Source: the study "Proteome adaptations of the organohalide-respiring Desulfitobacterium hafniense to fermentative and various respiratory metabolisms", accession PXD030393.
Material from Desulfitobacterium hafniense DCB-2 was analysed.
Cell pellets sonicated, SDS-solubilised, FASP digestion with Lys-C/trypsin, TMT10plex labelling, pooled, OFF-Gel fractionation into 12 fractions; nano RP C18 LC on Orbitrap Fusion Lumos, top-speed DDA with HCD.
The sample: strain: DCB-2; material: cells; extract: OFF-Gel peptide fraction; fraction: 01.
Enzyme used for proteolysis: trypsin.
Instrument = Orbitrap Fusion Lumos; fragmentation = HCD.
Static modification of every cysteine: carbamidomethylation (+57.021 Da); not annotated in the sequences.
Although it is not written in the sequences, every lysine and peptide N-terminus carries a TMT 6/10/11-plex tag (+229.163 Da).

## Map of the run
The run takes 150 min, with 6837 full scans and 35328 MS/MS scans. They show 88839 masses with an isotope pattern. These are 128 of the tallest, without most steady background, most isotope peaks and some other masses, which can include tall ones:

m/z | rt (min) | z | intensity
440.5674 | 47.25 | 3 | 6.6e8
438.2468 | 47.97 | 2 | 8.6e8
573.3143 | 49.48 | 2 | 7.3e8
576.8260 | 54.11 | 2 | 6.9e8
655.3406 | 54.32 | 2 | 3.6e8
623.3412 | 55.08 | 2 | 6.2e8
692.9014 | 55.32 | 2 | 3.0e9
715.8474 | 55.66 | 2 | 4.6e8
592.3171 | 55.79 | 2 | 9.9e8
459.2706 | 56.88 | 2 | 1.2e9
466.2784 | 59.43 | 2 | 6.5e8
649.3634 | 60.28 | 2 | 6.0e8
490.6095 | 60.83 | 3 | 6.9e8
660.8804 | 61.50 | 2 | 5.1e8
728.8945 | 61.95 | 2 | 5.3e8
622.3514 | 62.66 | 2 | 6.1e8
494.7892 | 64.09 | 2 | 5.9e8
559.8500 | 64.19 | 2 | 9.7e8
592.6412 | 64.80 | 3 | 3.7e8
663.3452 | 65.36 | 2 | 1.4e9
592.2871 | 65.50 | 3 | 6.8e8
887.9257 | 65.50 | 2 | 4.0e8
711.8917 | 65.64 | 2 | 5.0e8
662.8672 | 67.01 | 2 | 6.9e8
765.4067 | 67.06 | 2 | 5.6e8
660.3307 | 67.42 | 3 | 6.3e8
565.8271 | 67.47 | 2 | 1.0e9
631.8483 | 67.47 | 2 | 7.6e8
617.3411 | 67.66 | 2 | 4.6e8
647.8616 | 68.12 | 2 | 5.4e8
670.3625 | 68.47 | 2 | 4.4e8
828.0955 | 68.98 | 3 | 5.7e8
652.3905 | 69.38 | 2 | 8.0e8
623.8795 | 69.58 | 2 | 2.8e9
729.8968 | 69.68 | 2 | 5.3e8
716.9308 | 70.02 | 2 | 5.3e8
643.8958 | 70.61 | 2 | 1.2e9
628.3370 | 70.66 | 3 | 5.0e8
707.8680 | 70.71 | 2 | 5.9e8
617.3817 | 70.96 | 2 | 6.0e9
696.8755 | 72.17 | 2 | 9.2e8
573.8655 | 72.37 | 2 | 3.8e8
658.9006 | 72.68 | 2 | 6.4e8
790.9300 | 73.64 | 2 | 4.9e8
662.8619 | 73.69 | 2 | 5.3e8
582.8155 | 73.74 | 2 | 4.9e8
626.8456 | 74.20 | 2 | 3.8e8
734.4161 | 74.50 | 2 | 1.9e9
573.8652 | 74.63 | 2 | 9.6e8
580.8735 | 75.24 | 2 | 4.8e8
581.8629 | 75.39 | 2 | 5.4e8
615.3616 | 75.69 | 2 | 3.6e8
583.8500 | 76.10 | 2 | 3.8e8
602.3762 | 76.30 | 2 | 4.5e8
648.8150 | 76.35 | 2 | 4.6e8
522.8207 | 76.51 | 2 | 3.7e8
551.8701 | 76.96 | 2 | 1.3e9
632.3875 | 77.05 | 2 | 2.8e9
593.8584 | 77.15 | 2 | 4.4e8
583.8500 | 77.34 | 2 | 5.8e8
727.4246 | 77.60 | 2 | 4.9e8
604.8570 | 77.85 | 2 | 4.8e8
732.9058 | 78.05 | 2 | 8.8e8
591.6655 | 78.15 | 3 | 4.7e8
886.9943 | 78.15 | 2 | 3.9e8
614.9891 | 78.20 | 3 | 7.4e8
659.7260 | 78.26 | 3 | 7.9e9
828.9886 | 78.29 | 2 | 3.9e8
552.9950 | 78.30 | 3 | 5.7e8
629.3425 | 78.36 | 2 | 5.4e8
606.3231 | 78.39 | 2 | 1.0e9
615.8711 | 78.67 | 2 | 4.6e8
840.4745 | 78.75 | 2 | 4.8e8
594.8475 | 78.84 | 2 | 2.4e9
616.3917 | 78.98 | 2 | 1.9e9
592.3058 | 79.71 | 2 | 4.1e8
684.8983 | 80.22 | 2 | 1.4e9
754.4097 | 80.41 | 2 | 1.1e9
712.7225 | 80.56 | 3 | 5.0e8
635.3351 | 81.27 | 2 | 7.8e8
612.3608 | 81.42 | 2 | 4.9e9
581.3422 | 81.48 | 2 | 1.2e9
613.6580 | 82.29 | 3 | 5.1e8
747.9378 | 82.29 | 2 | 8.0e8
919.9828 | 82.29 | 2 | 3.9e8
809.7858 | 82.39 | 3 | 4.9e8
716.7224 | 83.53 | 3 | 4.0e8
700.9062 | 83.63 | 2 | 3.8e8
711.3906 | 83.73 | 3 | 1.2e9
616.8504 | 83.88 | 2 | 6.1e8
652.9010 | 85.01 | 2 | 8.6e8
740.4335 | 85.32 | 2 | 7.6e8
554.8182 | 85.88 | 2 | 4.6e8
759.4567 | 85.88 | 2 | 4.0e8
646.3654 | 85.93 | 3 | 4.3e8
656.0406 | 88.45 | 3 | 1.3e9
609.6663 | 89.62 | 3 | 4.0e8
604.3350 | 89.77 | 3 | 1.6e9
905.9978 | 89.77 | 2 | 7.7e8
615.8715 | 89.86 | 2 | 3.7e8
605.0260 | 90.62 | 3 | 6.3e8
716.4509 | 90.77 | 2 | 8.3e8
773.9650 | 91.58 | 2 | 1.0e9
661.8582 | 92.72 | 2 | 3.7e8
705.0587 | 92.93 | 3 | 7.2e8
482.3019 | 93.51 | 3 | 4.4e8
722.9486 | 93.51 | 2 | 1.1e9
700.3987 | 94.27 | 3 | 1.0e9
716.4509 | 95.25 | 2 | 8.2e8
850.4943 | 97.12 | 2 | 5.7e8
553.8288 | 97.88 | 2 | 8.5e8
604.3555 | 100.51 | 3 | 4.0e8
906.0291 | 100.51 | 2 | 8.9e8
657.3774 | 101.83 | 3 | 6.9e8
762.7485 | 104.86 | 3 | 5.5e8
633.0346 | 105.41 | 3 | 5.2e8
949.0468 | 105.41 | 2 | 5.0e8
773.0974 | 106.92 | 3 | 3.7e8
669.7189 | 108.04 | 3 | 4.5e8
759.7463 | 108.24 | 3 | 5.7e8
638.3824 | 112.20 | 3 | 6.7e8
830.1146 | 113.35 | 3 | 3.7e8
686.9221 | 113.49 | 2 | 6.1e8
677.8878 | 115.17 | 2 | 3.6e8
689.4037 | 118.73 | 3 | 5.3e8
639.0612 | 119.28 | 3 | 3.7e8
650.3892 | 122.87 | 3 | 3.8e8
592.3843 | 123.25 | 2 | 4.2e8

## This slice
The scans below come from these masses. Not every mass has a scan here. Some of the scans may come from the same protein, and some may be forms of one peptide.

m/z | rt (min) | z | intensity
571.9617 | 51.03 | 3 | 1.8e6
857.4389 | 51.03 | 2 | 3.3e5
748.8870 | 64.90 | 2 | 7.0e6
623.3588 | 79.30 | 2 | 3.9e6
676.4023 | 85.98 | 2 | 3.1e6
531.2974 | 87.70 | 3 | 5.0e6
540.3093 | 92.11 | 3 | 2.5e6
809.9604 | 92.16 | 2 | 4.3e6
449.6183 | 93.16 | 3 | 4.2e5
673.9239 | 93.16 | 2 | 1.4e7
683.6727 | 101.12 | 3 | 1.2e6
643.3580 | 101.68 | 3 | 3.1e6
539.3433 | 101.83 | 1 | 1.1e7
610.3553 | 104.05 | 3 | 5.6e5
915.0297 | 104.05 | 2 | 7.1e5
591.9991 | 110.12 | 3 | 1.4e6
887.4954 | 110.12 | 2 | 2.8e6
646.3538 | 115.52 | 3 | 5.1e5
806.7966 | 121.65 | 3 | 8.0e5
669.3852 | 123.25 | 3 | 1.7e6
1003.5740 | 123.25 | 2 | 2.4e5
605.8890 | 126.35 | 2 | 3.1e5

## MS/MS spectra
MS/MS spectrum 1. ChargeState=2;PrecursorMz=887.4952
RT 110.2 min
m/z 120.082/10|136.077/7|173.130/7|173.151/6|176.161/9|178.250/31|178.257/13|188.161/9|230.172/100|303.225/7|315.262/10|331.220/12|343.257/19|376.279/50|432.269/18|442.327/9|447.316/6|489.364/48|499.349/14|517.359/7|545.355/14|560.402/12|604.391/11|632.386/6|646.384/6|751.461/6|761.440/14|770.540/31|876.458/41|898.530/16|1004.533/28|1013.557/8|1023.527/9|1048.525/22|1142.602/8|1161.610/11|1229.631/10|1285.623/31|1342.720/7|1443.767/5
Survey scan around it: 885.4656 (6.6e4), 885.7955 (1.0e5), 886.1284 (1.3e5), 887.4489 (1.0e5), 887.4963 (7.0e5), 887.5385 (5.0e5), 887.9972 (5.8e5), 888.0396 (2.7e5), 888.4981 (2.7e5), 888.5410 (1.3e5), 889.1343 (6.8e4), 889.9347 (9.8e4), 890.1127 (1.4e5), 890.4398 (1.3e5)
Fragment ions:
376.279	y1
489.364	y2
604.391	y3
751.461	y4
898.530	y5
1013.557	y6
1142.602	y7
1229.631	y8
1342.720	y9
1443.767	y10
331.220	b1
432.269	b2
545.355	b3
632.386	b4
876.458	b6
1023.527	b7
1285.623	b9
303.225	a1
517.359	a3
120.082	imm(F)
230.172	tag ion
What it could be: {"TTLSEDFFDLK": "99%"}
From: Transcriptional regulator, PadR-like family (Dhaf_0838, B8FX15)

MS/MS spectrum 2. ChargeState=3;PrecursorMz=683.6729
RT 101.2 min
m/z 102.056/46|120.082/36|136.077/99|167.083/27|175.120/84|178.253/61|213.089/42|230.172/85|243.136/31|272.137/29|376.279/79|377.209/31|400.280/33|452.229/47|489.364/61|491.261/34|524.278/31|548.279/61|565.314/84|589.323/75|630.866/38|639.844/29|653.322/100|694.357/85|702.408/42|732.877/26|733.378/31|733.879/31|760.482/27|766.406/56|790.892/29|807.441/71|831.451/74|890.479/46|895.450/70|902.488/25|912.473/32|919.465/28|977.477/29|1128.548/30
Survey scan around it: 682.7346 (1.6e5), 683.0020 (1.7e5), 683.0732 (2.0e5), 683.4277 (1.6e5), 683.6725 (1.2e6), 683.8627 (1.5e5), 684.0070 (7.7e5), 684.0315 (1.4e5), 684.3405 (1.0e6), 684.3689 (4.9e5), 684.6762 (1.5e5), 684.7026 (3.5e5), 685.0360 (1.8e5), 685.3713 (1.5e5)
Fragment ions:
175.120	y1
452.229	y3
565.314	y4
694.357	y5
807.441	y6
377.209	b1
524.278	b2
653.322	b3
766.406	b4
895.450	b5
272.137	y2-17
890.479	y7-64
589.323	b3-64
702.408	b4-64
831.451	b5-64
902.488	b6-64
243.136	internal EL
102.056	imm(E)
120.082	imm(F)
136.077	imm(Y)
230.172	tag ion
What it could be: {"M(+15.99)FELEAEM(+15.99)LELYNR": "99%"}
From: ABC transporter related (Dhaf_3134, B8G096)

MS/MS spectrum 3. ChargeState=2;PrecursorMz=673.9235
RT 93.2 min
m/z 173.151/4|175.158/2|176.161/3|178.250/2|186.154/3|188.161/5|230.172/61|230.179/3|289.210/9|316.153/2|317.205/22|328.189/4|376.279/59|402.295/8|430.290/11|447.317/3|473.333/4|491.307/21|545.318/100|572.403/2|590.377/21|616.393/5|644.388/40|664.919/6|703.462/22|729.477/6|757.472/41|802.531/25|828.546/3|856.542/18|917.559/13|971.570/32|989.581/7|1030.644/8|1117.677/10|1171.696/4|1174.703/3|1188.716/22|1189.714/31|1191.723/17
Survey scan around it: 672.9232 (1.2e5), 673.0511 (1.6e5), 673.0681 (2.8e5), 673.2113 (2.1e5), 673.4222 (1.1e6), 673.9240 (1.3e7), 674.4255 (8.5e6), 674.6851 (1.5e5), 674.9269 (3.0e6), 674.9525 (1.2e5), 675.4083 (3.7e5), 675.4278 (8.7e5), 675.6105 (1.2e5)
Fragment ions:
376.279	y1
491.307	y2
590.377	y3
703.462	y4
802.531	y5
917.559	y6
1030.644	y7
317.205	b1
430.290	b2
545.318	b3
644.388	b4
757.472	b5
856.542	b6
971.570	b7
289.210	a1
402.295	a2
616.393	a4
729.477	a5
828.546	a6
664.919	precursor-18^2
328.189	internal LDV
230.172	tag ion
What it could be: {"SLDVLVDK": "99%"}
From: Phospho-2-dehydro-3-deoxyheptonate aldolase (Dhaf_1152, B8G0Z6)

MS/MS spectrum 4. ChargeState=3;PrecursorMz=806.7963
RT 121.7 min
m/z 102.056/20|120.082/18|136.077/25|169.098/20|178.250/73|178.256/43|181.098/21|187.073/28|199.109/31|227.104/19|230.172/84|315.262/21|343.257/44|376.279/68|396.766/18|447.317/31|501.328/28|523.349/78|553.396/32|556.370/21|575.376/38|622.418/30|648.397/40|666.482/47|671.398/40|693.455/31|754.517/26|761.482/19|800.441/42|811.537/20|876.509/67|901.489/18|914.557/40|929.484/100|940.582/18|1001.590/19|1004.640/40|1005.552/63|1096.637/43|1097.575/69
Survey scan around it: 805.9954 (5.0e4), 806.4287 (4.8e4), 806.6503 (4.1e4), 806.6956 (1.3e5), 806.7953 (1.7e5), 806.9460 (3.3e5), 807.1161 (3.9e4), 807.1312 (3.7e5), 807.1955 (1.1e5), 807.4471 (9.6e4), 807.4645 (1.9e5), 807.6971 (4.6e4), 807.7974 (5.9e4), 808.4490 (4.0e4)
Fragment ions:
376.279	y1
447.317	y2
575.376	y3
914.557	y6
1001.590	y7
501.328	b3
648.397	b4
761.482	b5
876.509	b6
1005.552	b7
102.056	imm(E)
120.082	imm(F)
230.172	tag ion
What it could be: {"GTLFLDEIGELSPELQAK": "99%"}
From: Sigma54 specific transcriptional regulator, Fis family (Dhaf_1361, B8G299)

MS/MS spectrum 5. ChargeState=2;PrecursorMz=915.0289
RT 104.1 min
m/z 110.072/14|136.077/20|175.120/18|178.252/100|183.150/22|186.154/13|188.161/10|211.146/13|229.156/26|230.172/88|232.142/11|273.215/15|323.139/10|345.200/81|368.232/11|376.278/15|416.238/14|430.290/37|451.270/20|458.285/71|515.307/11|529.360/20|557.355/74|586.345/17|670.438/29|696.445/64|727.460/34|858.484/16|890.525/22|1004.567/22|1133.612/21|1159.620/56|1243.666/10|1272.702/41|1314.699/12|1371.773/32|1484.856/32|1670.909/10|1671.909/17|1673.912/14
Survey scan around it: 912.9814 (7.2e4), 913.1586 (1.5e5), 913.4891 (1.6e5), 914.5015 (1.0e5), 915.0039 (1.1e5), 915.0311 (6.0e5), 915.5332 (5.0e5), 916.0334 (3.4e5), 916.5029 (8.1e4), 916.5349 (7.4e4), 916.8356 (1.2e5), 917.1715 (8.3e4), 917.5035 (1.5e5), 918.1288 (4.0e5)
Fragment ions:
229.156	y2
696.445	y6
1159.620	y10
1272.702	y11
1371.773	y12
1484.856	y13
345.200	b1
458.285	b2
557.355	b3
670.438	b4
727.460	b5
890.525	b6
1004.567	b7
1133.612	b8
211.146	y2-18
368.232	y3-17
430.290	a2
529.360	a3
136.077	imm(Y)
230.172	tag ion
What it could be: {"DLVLGYNEPLTRPL": "99%"}
From: ABC transporter related (Dhaf_3134, B8G096)

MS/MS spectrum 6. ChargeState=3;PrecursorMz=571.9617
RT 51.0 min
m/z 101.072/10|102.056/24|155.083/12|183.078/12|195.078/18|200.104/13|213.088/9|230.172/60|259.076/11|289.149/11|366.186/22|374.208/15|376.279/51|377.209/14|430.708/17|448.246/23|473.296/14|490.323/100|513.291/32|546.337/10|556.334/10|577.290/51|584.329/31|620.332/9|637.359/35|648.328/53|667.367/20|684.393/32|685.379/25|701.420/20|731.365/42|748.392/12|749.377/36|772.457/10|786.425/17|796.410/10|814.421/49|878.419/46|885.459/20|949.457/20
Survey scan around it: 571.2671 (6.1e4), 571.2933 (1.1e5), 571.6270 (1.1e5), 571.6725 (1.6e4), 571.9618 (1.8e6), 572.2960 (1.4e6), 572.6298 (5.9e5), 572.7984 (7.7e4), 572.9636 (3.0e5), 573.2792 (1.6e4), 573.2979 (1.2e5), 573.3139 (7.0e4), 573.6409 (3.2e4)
Fragment ions:
376.279	y1
490.323	y2
637.359	y3
377.209	b1
448.246	b2
577.290	b3
648.328	b4
749.377	b5
878.419	b6
949.457	b7
473.296	y2-17
620.332	y3-17
701.420	y4-64
748.392	y4-17
772.457	y5-64
513.291	b3-64
584.329	b4-64
685.379	b5-64
731.365	b5-18
814.421	b6-64
885.459	b7-64
200.104	internal AQ
101.072	imm(Q)
102.056	imm(E)
230.172	tag ion
What it could be: {"M(+15.99)AEATEAQM(+15.99)NK": "99%"}
From: ABC transporter related (Dhaf_3134, B8G096)

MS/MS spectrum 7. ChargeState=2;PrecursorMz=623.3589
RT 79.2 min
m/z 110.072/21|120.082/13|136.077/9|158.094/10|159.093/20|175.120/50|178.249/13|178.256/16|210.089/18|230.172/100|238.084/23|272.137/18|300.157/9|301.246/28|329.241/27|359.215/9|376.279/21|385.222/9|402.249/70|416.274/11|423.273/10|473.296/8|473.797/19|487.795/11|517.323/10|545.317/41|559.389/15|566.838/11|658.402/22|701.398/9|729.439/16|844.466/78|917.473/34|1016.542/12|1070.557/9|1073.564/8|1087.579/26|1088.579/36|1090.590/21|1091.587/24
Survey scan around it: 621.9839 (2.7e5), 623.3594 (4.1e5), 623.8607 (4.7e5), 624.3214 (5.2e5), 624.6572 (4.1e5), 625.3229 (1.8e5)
Fragment ions:
175.120	y1
402.249	y3
701.398	y6
917.473	y8
329.241	b1
416.274	b2
545.317	b3
658.402	b4
729.439	b5
844.466	b6
158.094	y1-17
272.137	y2-17
385.222	y3-17
301.246	a1
517.323	a3
300.157	internal LAD
230.172	tag ion
What it could be: {"VSELADLNR": "99%"}
From: Tyrosine recombinase XerC (xerC, B8FRH1)

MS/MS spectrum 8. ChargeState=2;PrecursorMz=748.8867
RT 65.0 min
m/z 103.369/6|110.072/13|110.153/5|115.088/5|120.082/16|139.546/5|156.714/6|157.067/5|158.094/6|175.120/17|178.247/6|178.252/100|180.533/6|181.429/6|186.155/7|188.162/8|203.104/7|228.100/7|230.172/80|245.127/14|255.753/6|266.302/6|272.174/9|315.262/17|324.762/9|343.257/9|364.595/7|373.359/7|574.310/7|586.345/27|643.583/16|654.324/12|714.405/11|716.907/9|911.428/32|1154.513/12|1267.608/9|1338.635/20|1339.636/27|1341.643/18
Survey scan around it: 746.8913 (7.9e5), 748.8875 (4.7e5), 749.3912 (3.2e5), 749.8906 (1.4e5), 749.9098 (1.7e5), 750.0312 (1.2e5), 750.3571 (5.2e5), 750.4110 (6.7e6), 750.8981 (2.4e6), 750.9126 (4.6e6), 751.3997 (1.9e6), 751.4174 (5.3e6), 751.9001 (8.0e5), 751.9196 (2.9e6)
Fragment ions:
175.120	y1
654.324	y6
911.428	y8
1154.513	y10
343.257	b1
586.345	b3
714.405	b4
158.094	y1-17
245.127	y2-17
315.262	a1
120.082	imm(F)
230.172	tag ion
What it could be: {"LQDQETSGFSR": "99%"}
From: Sigma54 specific transcriptional regulator, Fis family (Dhaf_1361, B8G299)

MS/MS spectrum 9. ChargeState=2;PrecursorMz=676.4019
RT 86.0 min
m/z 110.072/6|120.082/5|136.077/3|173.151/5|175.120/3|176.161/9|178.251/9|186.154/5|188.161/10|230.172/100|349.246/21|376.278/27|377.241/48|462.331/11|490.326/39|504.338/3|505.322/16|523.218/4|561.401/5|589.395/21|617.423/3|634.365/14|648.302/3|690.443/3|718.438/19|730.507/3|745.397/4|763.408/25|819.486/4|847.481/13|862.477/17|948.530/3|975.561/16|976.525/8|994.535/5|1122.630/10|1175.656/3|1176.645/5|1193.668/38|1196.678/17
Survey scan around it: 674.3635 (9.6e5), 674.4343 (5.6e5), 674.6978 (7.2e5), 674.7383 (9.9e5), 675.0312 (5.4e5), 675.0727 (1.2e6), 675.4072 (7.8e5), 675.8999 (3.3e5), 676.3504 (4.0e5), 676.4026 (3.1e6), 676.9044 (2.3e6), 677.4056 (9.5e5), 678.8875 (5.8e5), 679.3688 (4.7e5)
Fragment ions:
376.278	y1
505.322	y2
634.365	y3
763.408	y4
862.477	y5
975.561	y6
377.241	b1
490.326	b2
589.395	b3
718.438	b4
847.481	b5
976.525	b6
745.397	y4-18
349.246	a1
462.331	a2
561.401	a3
690.443	a4
819.486	a5
948.530	a6
120.082	imm(F)
230.172	tag ion
What it could be: {"FLVEEEK": "99%"}
From: AMP-dependent synthetase and ligase (Dhaf_3638, B8FQW8)

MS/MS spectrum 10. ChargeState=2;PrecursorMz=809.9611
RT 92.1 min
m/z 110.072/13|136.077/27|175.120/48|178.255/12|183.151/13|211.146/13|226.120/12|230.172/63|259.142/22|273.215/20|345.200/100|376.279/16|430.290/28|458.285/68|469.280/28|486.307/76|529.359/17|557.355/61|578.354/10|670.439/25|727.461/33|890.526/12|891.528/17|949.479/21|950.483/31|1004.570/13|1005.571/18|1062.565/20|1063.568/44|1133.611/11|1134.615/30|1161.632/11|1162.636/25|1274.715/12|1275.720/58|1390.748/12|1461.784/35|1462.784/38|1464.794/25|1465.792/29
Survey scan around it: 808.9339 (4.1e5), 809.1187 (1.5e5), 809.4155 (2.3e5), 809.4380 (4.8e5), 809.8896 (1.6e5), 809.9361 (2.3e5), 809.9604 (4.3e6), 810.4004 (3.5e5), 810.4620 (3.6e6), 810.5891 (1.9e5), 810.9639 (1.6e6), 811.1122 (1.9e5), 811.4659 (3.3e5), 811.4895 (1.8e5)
Relative to scan 5, this peptide measures about 210.14 Da lighter. Recurring here: that scan's b1, b2, b3, b4, b5, b6, b7 and b8. Moved by the same mass: that scan's y6 to 486.307 (y4 here), y10 to 949.479 (y8 here), y11 to 1062.565 (y9 here), y12 to 1161.632 (y10 here), y13 to 1274.715 (y11 here).
Fragment ions:
175.120	y1
486.307	y4
949.479	y8
1062.565	y9
1161.632	y10
1274.715	y11
345.200	b1
458.285	b2
557.355	b3
670.439	b4
727.461	b5
890.526	b6
1004.570	b7
1133.611	b8
259.142	y2-17
469.280	y4-17
430.290	a2
529.359	a3
183.151	internal PL-28
211.146	internal PL
136.077	imm(Y)
230.172	tag ion
What it could be: {"DLVLGYNEPLTR": "99%"}
From: ABC transporter related (Dhaf_3134, B8G096)

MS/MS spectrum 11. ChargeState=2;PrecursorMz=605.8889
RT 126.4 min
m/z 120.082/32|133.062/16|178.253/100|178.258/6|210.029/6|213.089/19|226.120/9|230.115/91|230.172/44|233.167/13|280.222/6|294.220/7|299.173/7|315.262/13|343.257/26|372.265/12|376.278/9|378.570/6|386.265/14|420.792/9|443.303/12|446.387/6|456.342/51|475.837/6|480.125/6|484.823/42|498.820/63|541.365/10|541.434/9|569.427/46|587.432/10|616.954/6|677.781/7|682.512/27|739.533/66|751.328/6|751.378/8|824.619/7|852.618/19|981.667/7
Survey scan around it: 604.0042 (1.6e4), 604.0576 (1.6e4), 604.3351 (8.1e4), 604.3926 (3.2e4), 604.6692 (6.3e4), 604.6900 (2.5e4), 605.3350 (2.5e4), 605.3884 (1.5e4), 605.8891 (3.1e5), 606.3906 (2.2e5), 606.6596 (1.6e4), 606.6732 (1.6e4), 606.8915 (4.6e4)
Fragment ions:
133.062	y1
230.115	y2
343.257	b1
456.342	b2
569.427	b3
682.512	b4
739.533	b5
852.618	b6
981.667	b7
213.089	y2-17
315.262	a1
541.434	a3
824.619	a6
230.172	tag ion
What it could be: {"LLLLGLEPN": "99%"}
From: Sigma54 specific transcriptional regulator, Fis family (Dhaf_1361, B8G299)

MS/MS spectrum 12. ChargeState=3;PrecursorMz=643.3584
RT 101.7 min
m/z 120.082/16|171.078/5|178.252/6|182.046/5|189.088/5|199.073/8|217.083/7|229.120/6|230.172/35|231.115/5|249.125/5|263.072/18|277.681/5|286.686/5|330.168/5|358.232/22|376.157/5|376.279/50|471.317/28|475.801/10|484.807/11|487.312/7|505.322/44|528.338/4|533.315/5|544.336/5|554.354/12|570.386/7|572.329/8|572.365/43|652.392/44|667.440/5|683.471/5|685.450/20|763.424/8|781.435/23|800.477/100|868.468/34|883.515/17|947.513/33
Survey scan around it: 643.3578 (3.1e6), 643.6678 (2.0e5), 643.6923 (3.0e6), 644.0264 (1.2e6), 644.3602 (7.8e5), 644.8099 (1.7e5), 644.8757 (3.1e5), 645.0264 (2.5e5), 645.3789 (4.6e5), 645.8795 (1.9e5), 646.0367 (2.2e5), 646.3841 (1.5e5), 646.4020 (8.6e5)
Fragment ions:
376.279	y1
505.322	y2
652.392	y3
781.435	y4
868.468	y5
358.232	b1
471.317	b2
572.365	b3
685.450	b4
800.477	b5
947.513	b6
487.312	y2-18
763.424	y4-18
554.354	b3-18
667.440	b4-18
883.515	b6-64
189.088	internal SE-28
199.073	internal SE-18
217.083	internal SE
229.120	internal LD
263.072	internal DM(+15.99)
330.168	internal TLD
376.157	internal LDM(+15.99)
120.082	imm(F)
230.172	tag ion
What it could be: {"QLTLDM(+15.99)ISEFEK": "99%"}
From: Extracellular solute-binding protein family 1 (Dhaf_2627, B8FVE4)

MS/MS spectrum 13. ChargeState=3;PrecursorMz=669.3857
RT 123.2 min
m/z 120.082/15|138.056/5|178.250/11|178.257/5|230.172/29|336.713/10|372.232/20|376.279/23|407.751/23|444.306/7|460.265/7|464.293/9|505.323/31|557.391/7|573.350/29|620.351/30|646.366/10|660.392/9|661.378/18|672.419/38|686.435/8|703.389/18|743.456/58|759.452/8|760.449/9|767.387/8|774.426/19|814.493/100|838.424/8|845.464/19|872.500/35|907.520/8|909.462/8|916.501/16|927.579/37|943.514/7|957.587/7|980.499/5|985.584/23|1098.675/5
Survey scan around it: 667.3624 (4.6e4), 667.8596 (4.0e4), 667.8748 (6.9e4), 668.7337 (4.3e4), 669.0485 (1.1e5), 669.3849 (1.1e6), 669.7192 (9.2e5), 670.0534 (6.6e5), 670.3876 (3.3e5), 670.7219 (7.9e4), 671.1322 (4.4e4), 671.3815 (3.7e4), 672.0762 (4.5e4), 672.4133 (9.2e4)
Fragment ions:
376.279	y1
505.323	y2
620.351	y3
767.387	y4
838.424	y5
909.462	y6
980.499	y7
460.265	b2
573.350	b3
672.419	b4
743.456	b5
814.493	b6
927.579	b7
703.389	y4-64
774.426	y5-64
845.464	y6-64
916.501	y7-64
230.172	tag ion
What it could be: {"ETIVAALVAAAM(+15.99)DEK": "99%"}
From: Sigma54 specific transcriptional regulator, Fis family (Dhaf_1361, B8G299)

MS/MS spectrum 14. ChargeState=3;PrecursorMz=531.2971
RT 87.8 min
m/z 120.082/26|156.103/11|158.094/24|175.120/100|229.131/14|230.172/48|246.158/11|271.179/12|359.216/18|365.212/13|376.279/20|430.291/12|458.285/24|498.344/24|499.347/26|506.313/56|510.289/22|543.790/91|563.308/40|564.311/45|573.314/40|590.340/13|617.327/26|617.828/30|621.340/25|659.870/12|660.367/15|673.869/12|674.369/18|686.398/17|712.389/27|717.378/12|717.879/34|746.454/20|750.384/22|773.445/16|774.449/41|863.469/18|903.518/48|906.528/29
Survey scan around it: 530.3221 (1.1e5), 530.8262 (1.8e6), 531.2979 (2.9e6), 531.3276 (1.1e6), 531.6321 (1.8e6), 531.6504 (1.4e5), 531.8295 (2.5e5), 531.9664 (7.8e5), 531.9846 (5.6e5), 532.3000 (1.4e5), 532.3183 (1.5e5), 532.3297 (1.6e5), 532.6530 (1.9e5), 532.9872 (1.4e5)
Fragment ions:
175.120	y1
246.158	y2
506.313	y4
621.340	y5
750.384	y6
863.469	y7
510.289	y8^2
359.216	b1
458.285	b2
573.314	b3
365.212	b4^2
543.790	b7^2
617.327	b8^2
673.869	b9^2
158.094	y1-17
229.131	y2-17
712.389	b4-17
430.291	a2
120.082	imm(F)
230.172	tag ion
617.828	b8^2 13C
674.369	b9^2 13C
What it could be: {"EVDRLEDFIAR": "99%"}
From: ABC transporter related (Dhaf_3134, B8G096)

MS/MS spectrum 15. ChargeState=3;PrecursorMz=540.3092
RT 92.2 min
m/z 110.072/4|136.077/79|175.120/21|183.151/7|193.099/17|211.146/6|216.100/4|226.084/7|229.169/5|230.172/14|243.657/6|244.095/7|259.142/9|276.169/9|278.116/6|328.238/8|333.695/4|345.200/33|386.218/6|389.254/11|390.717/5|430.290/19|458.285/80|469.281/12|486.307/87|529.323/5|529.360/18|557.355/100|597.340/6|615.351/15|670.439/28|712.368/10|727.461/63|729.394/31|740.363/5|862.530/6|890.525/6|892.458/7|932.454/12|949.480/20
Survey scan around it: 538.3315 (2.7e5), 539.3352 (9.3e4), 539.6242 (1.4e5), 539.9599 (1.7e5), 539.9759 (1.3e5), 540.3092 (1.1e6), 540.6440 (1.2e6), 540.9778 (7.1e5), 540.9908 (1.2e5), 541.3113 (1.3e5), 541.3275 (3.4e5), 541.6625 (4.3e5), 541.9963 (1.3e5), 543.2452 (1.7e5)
Same neutral mass as scan 10, in a different charge state and at about the same time. Recurring here: that scan's b2, b3, b4, b5, b6, y1, y4 and y8.
Fragment ions:
175.120	y1
276.169	y2
389.254	y3
486.307	y4
243.657	y4^2
615.351	y5
729.394	y6
892.458	y7
949.480	y8
345.200	b1
458.285	b2
557.355	b3
670.439	b4
727.461	b5
890.525	b6
259.142	y2-17
469.281	y4-17
597.340	y5-18
712.368	y6-17
932.454	y8-17
430.290	a2
529.360	a3
862.530	a6
183.151	internal PL-28
211.146	internal PL
216.100	internal NE-28
226.084	internal NE-18
244.095	internal NE
278.116	internal YN
136.077	imm(Y)
230.172	tag ion
What it could be: {"DLVLGYNEPLTR": "99%"}
From: ABC transporter related (Dhaf_3134, B8G096)

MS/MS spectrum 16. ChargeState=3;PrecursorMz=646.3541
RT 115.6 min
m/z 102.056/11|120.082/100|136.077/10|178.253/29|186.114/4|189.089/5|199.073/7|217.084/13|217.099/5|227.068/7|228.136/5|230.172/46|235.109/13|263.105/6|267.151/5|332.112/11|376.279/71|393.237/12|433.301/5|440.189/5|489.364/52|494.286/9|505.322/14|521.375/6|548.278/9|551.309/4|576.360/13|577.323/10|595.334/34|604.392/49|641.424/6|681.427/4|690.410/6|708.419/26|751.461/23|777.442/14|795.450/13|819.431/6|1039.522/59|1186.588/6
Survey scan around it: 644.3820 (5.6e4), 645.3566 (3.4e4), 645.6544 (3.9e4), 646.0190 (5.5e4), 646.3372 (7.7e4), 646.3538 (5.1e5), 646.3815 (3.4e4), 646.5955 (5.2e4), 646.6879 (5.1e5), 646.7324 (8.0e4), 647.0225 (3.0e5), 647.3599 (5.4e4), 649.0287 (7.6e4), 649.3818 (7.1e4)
Against scan 1, the neutral mass is about 163.06 Da heavier. The peaks in common include that scan's y1, y2, y3 and y4. Shifted by that mass: that scan's b1 to 494.286 (b2 here), b2 to 595.334 (b3 here), b3 to 708.419 (b4 here), b4 to 795.450 (b5 here), b6 to 1039.522 (b7 here).
Fragment ions:
376.279	y1
489.364	y2
604.392	y3
751.461	y4
393.237	b1
494.286	b2
595.334	b3
708.419	b4
795.450	b5
1039.522	b7
1186.588	b8
577.323	b3-18
690.410	b4-18
777.442	b5-18
189.089	internal SE-28
199.073	internal SE-18
217.084	internal SE
235.109	internal DF-28
263.105	internal DF
332.112	internal SED
102.056	imm(E)
120.082	imm(F)
136.077	imm(Y)
230.172	tag ion
What it could be: {"YTTLSEDFFDLK": "99%"}
From: Transcriptional regulator, PadR-like family (Dhaf_0838, B8FX15)

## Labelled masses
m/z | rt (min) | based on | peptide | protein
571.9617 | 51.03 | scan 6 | M(+15.99)AEATEAQM(+15.99)NK | ABC transporter related (B8G096)
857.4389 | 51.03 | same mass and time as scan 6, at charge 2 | M(+15.99)AEATEAQM(+15.99)NK | ABC transporter related (B8G096)
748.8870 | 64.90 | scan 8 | LQDQETSGFSR | Sigma54 specific transcriptional regulator, Fis family (B8G299)
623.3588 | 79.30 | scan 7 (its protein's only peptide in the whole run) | VSELADLNR | xerC (rests on one peptide)
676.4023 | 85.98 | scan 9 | FLVEEEK | AMP-dependent synthetase and ligase (B8FQW8)
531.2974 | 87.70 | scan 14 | EVDRLEDFIAR | ABC transporter related (B8G096)
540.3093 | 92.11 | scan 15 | DLVLGYNEPLTR | ABC transporter related (B8G096)
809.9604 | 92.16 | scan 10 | DLVLGYNEPLTR | ABC transporter related (B8G096)
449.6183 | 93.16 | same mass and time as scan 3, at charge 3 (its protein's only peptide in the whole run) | SLDVLVDK | Phospho-2-dehydro-3-deoxyheptonate aldolase (B8G0Z6) (rests on one peptide)
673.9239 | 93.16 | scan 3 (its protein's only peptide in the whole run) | SLDVLVDK | Phospho-2-dehydro-3-deoxyheptonate aldolase (B8G0Z6) (rests on one peptide)
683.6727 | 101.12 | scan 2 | M(+15.99)FELEAEM(+15.99)LELYNR | ABC transporter related (B8G096)
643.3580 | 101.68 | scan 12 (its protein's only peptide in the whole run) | QLTLDM(+15.99)ISEFEK | Extracellular solute-binding protein family 1 (B8FVE4) (rests on one peptide)
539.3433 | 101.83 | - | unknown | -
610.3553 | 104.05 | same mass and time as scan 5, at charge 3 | DLVLGYNEPLTRPL | ABC transporter related (B8G096)
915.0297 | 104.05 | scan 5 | DLVLGYNEPLTRPL | ABC transporter related (B8G096)
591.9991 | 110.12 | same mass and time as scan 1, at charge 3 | TTLSEDFFDLK | Transcriptional regulator, PadR-like family (B8FX15)
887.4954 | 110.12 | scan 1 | TTLSEDFFDLK | Transcriptional regulator, PadR-like family (B8FX15)
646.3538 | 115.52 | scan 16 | YTTLSEDFFDLK | Transcriptional regulator, PadR-like family (B8FX15)
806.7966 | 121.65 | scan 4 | GTLFLDEIGELSPELQAK | Sigma54 specific transcriptional regulator, Fis family (B8G299)
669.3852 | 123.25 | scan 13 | ETIVAALVAAAM(+15.99)DEK | Sigma54 specific transcriptional regulator, Fis family (B8G299)
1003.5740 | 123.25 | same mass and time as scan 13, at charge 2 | ETIVAALVAAAM(+15.99)DEK | Sigma54 specific transcriptional regulator, Fis family (B8G299)
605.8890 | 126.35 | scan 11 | LLLLGLEPN | Sigma54 specific transcriptional regulator, Fis family (B8G299)

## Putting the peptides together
- Scans 1 and 16: 2 peptides of Transcriptional regulator, PadR-like family (Dhaf_0838, B8FX15). These scans cover residues 234-245 of its 305 residues.
- Scans 2, 5, 6, 10, 14 and 15: 5 peptides of ABC transporter related (Dhaf_3134, B8G096). These scans cover residues 94-118, 268-278 and 330-343 of its 518 residues.
- Scans 4, 8, 11 and 13: 4 peptides of Sigma54 specific transcriptional regulator, Fis family (Dhaf_1361, B8G299). These scans cover residues 79-87, 374-388, 437-447 and 543-560 of its 744 residues.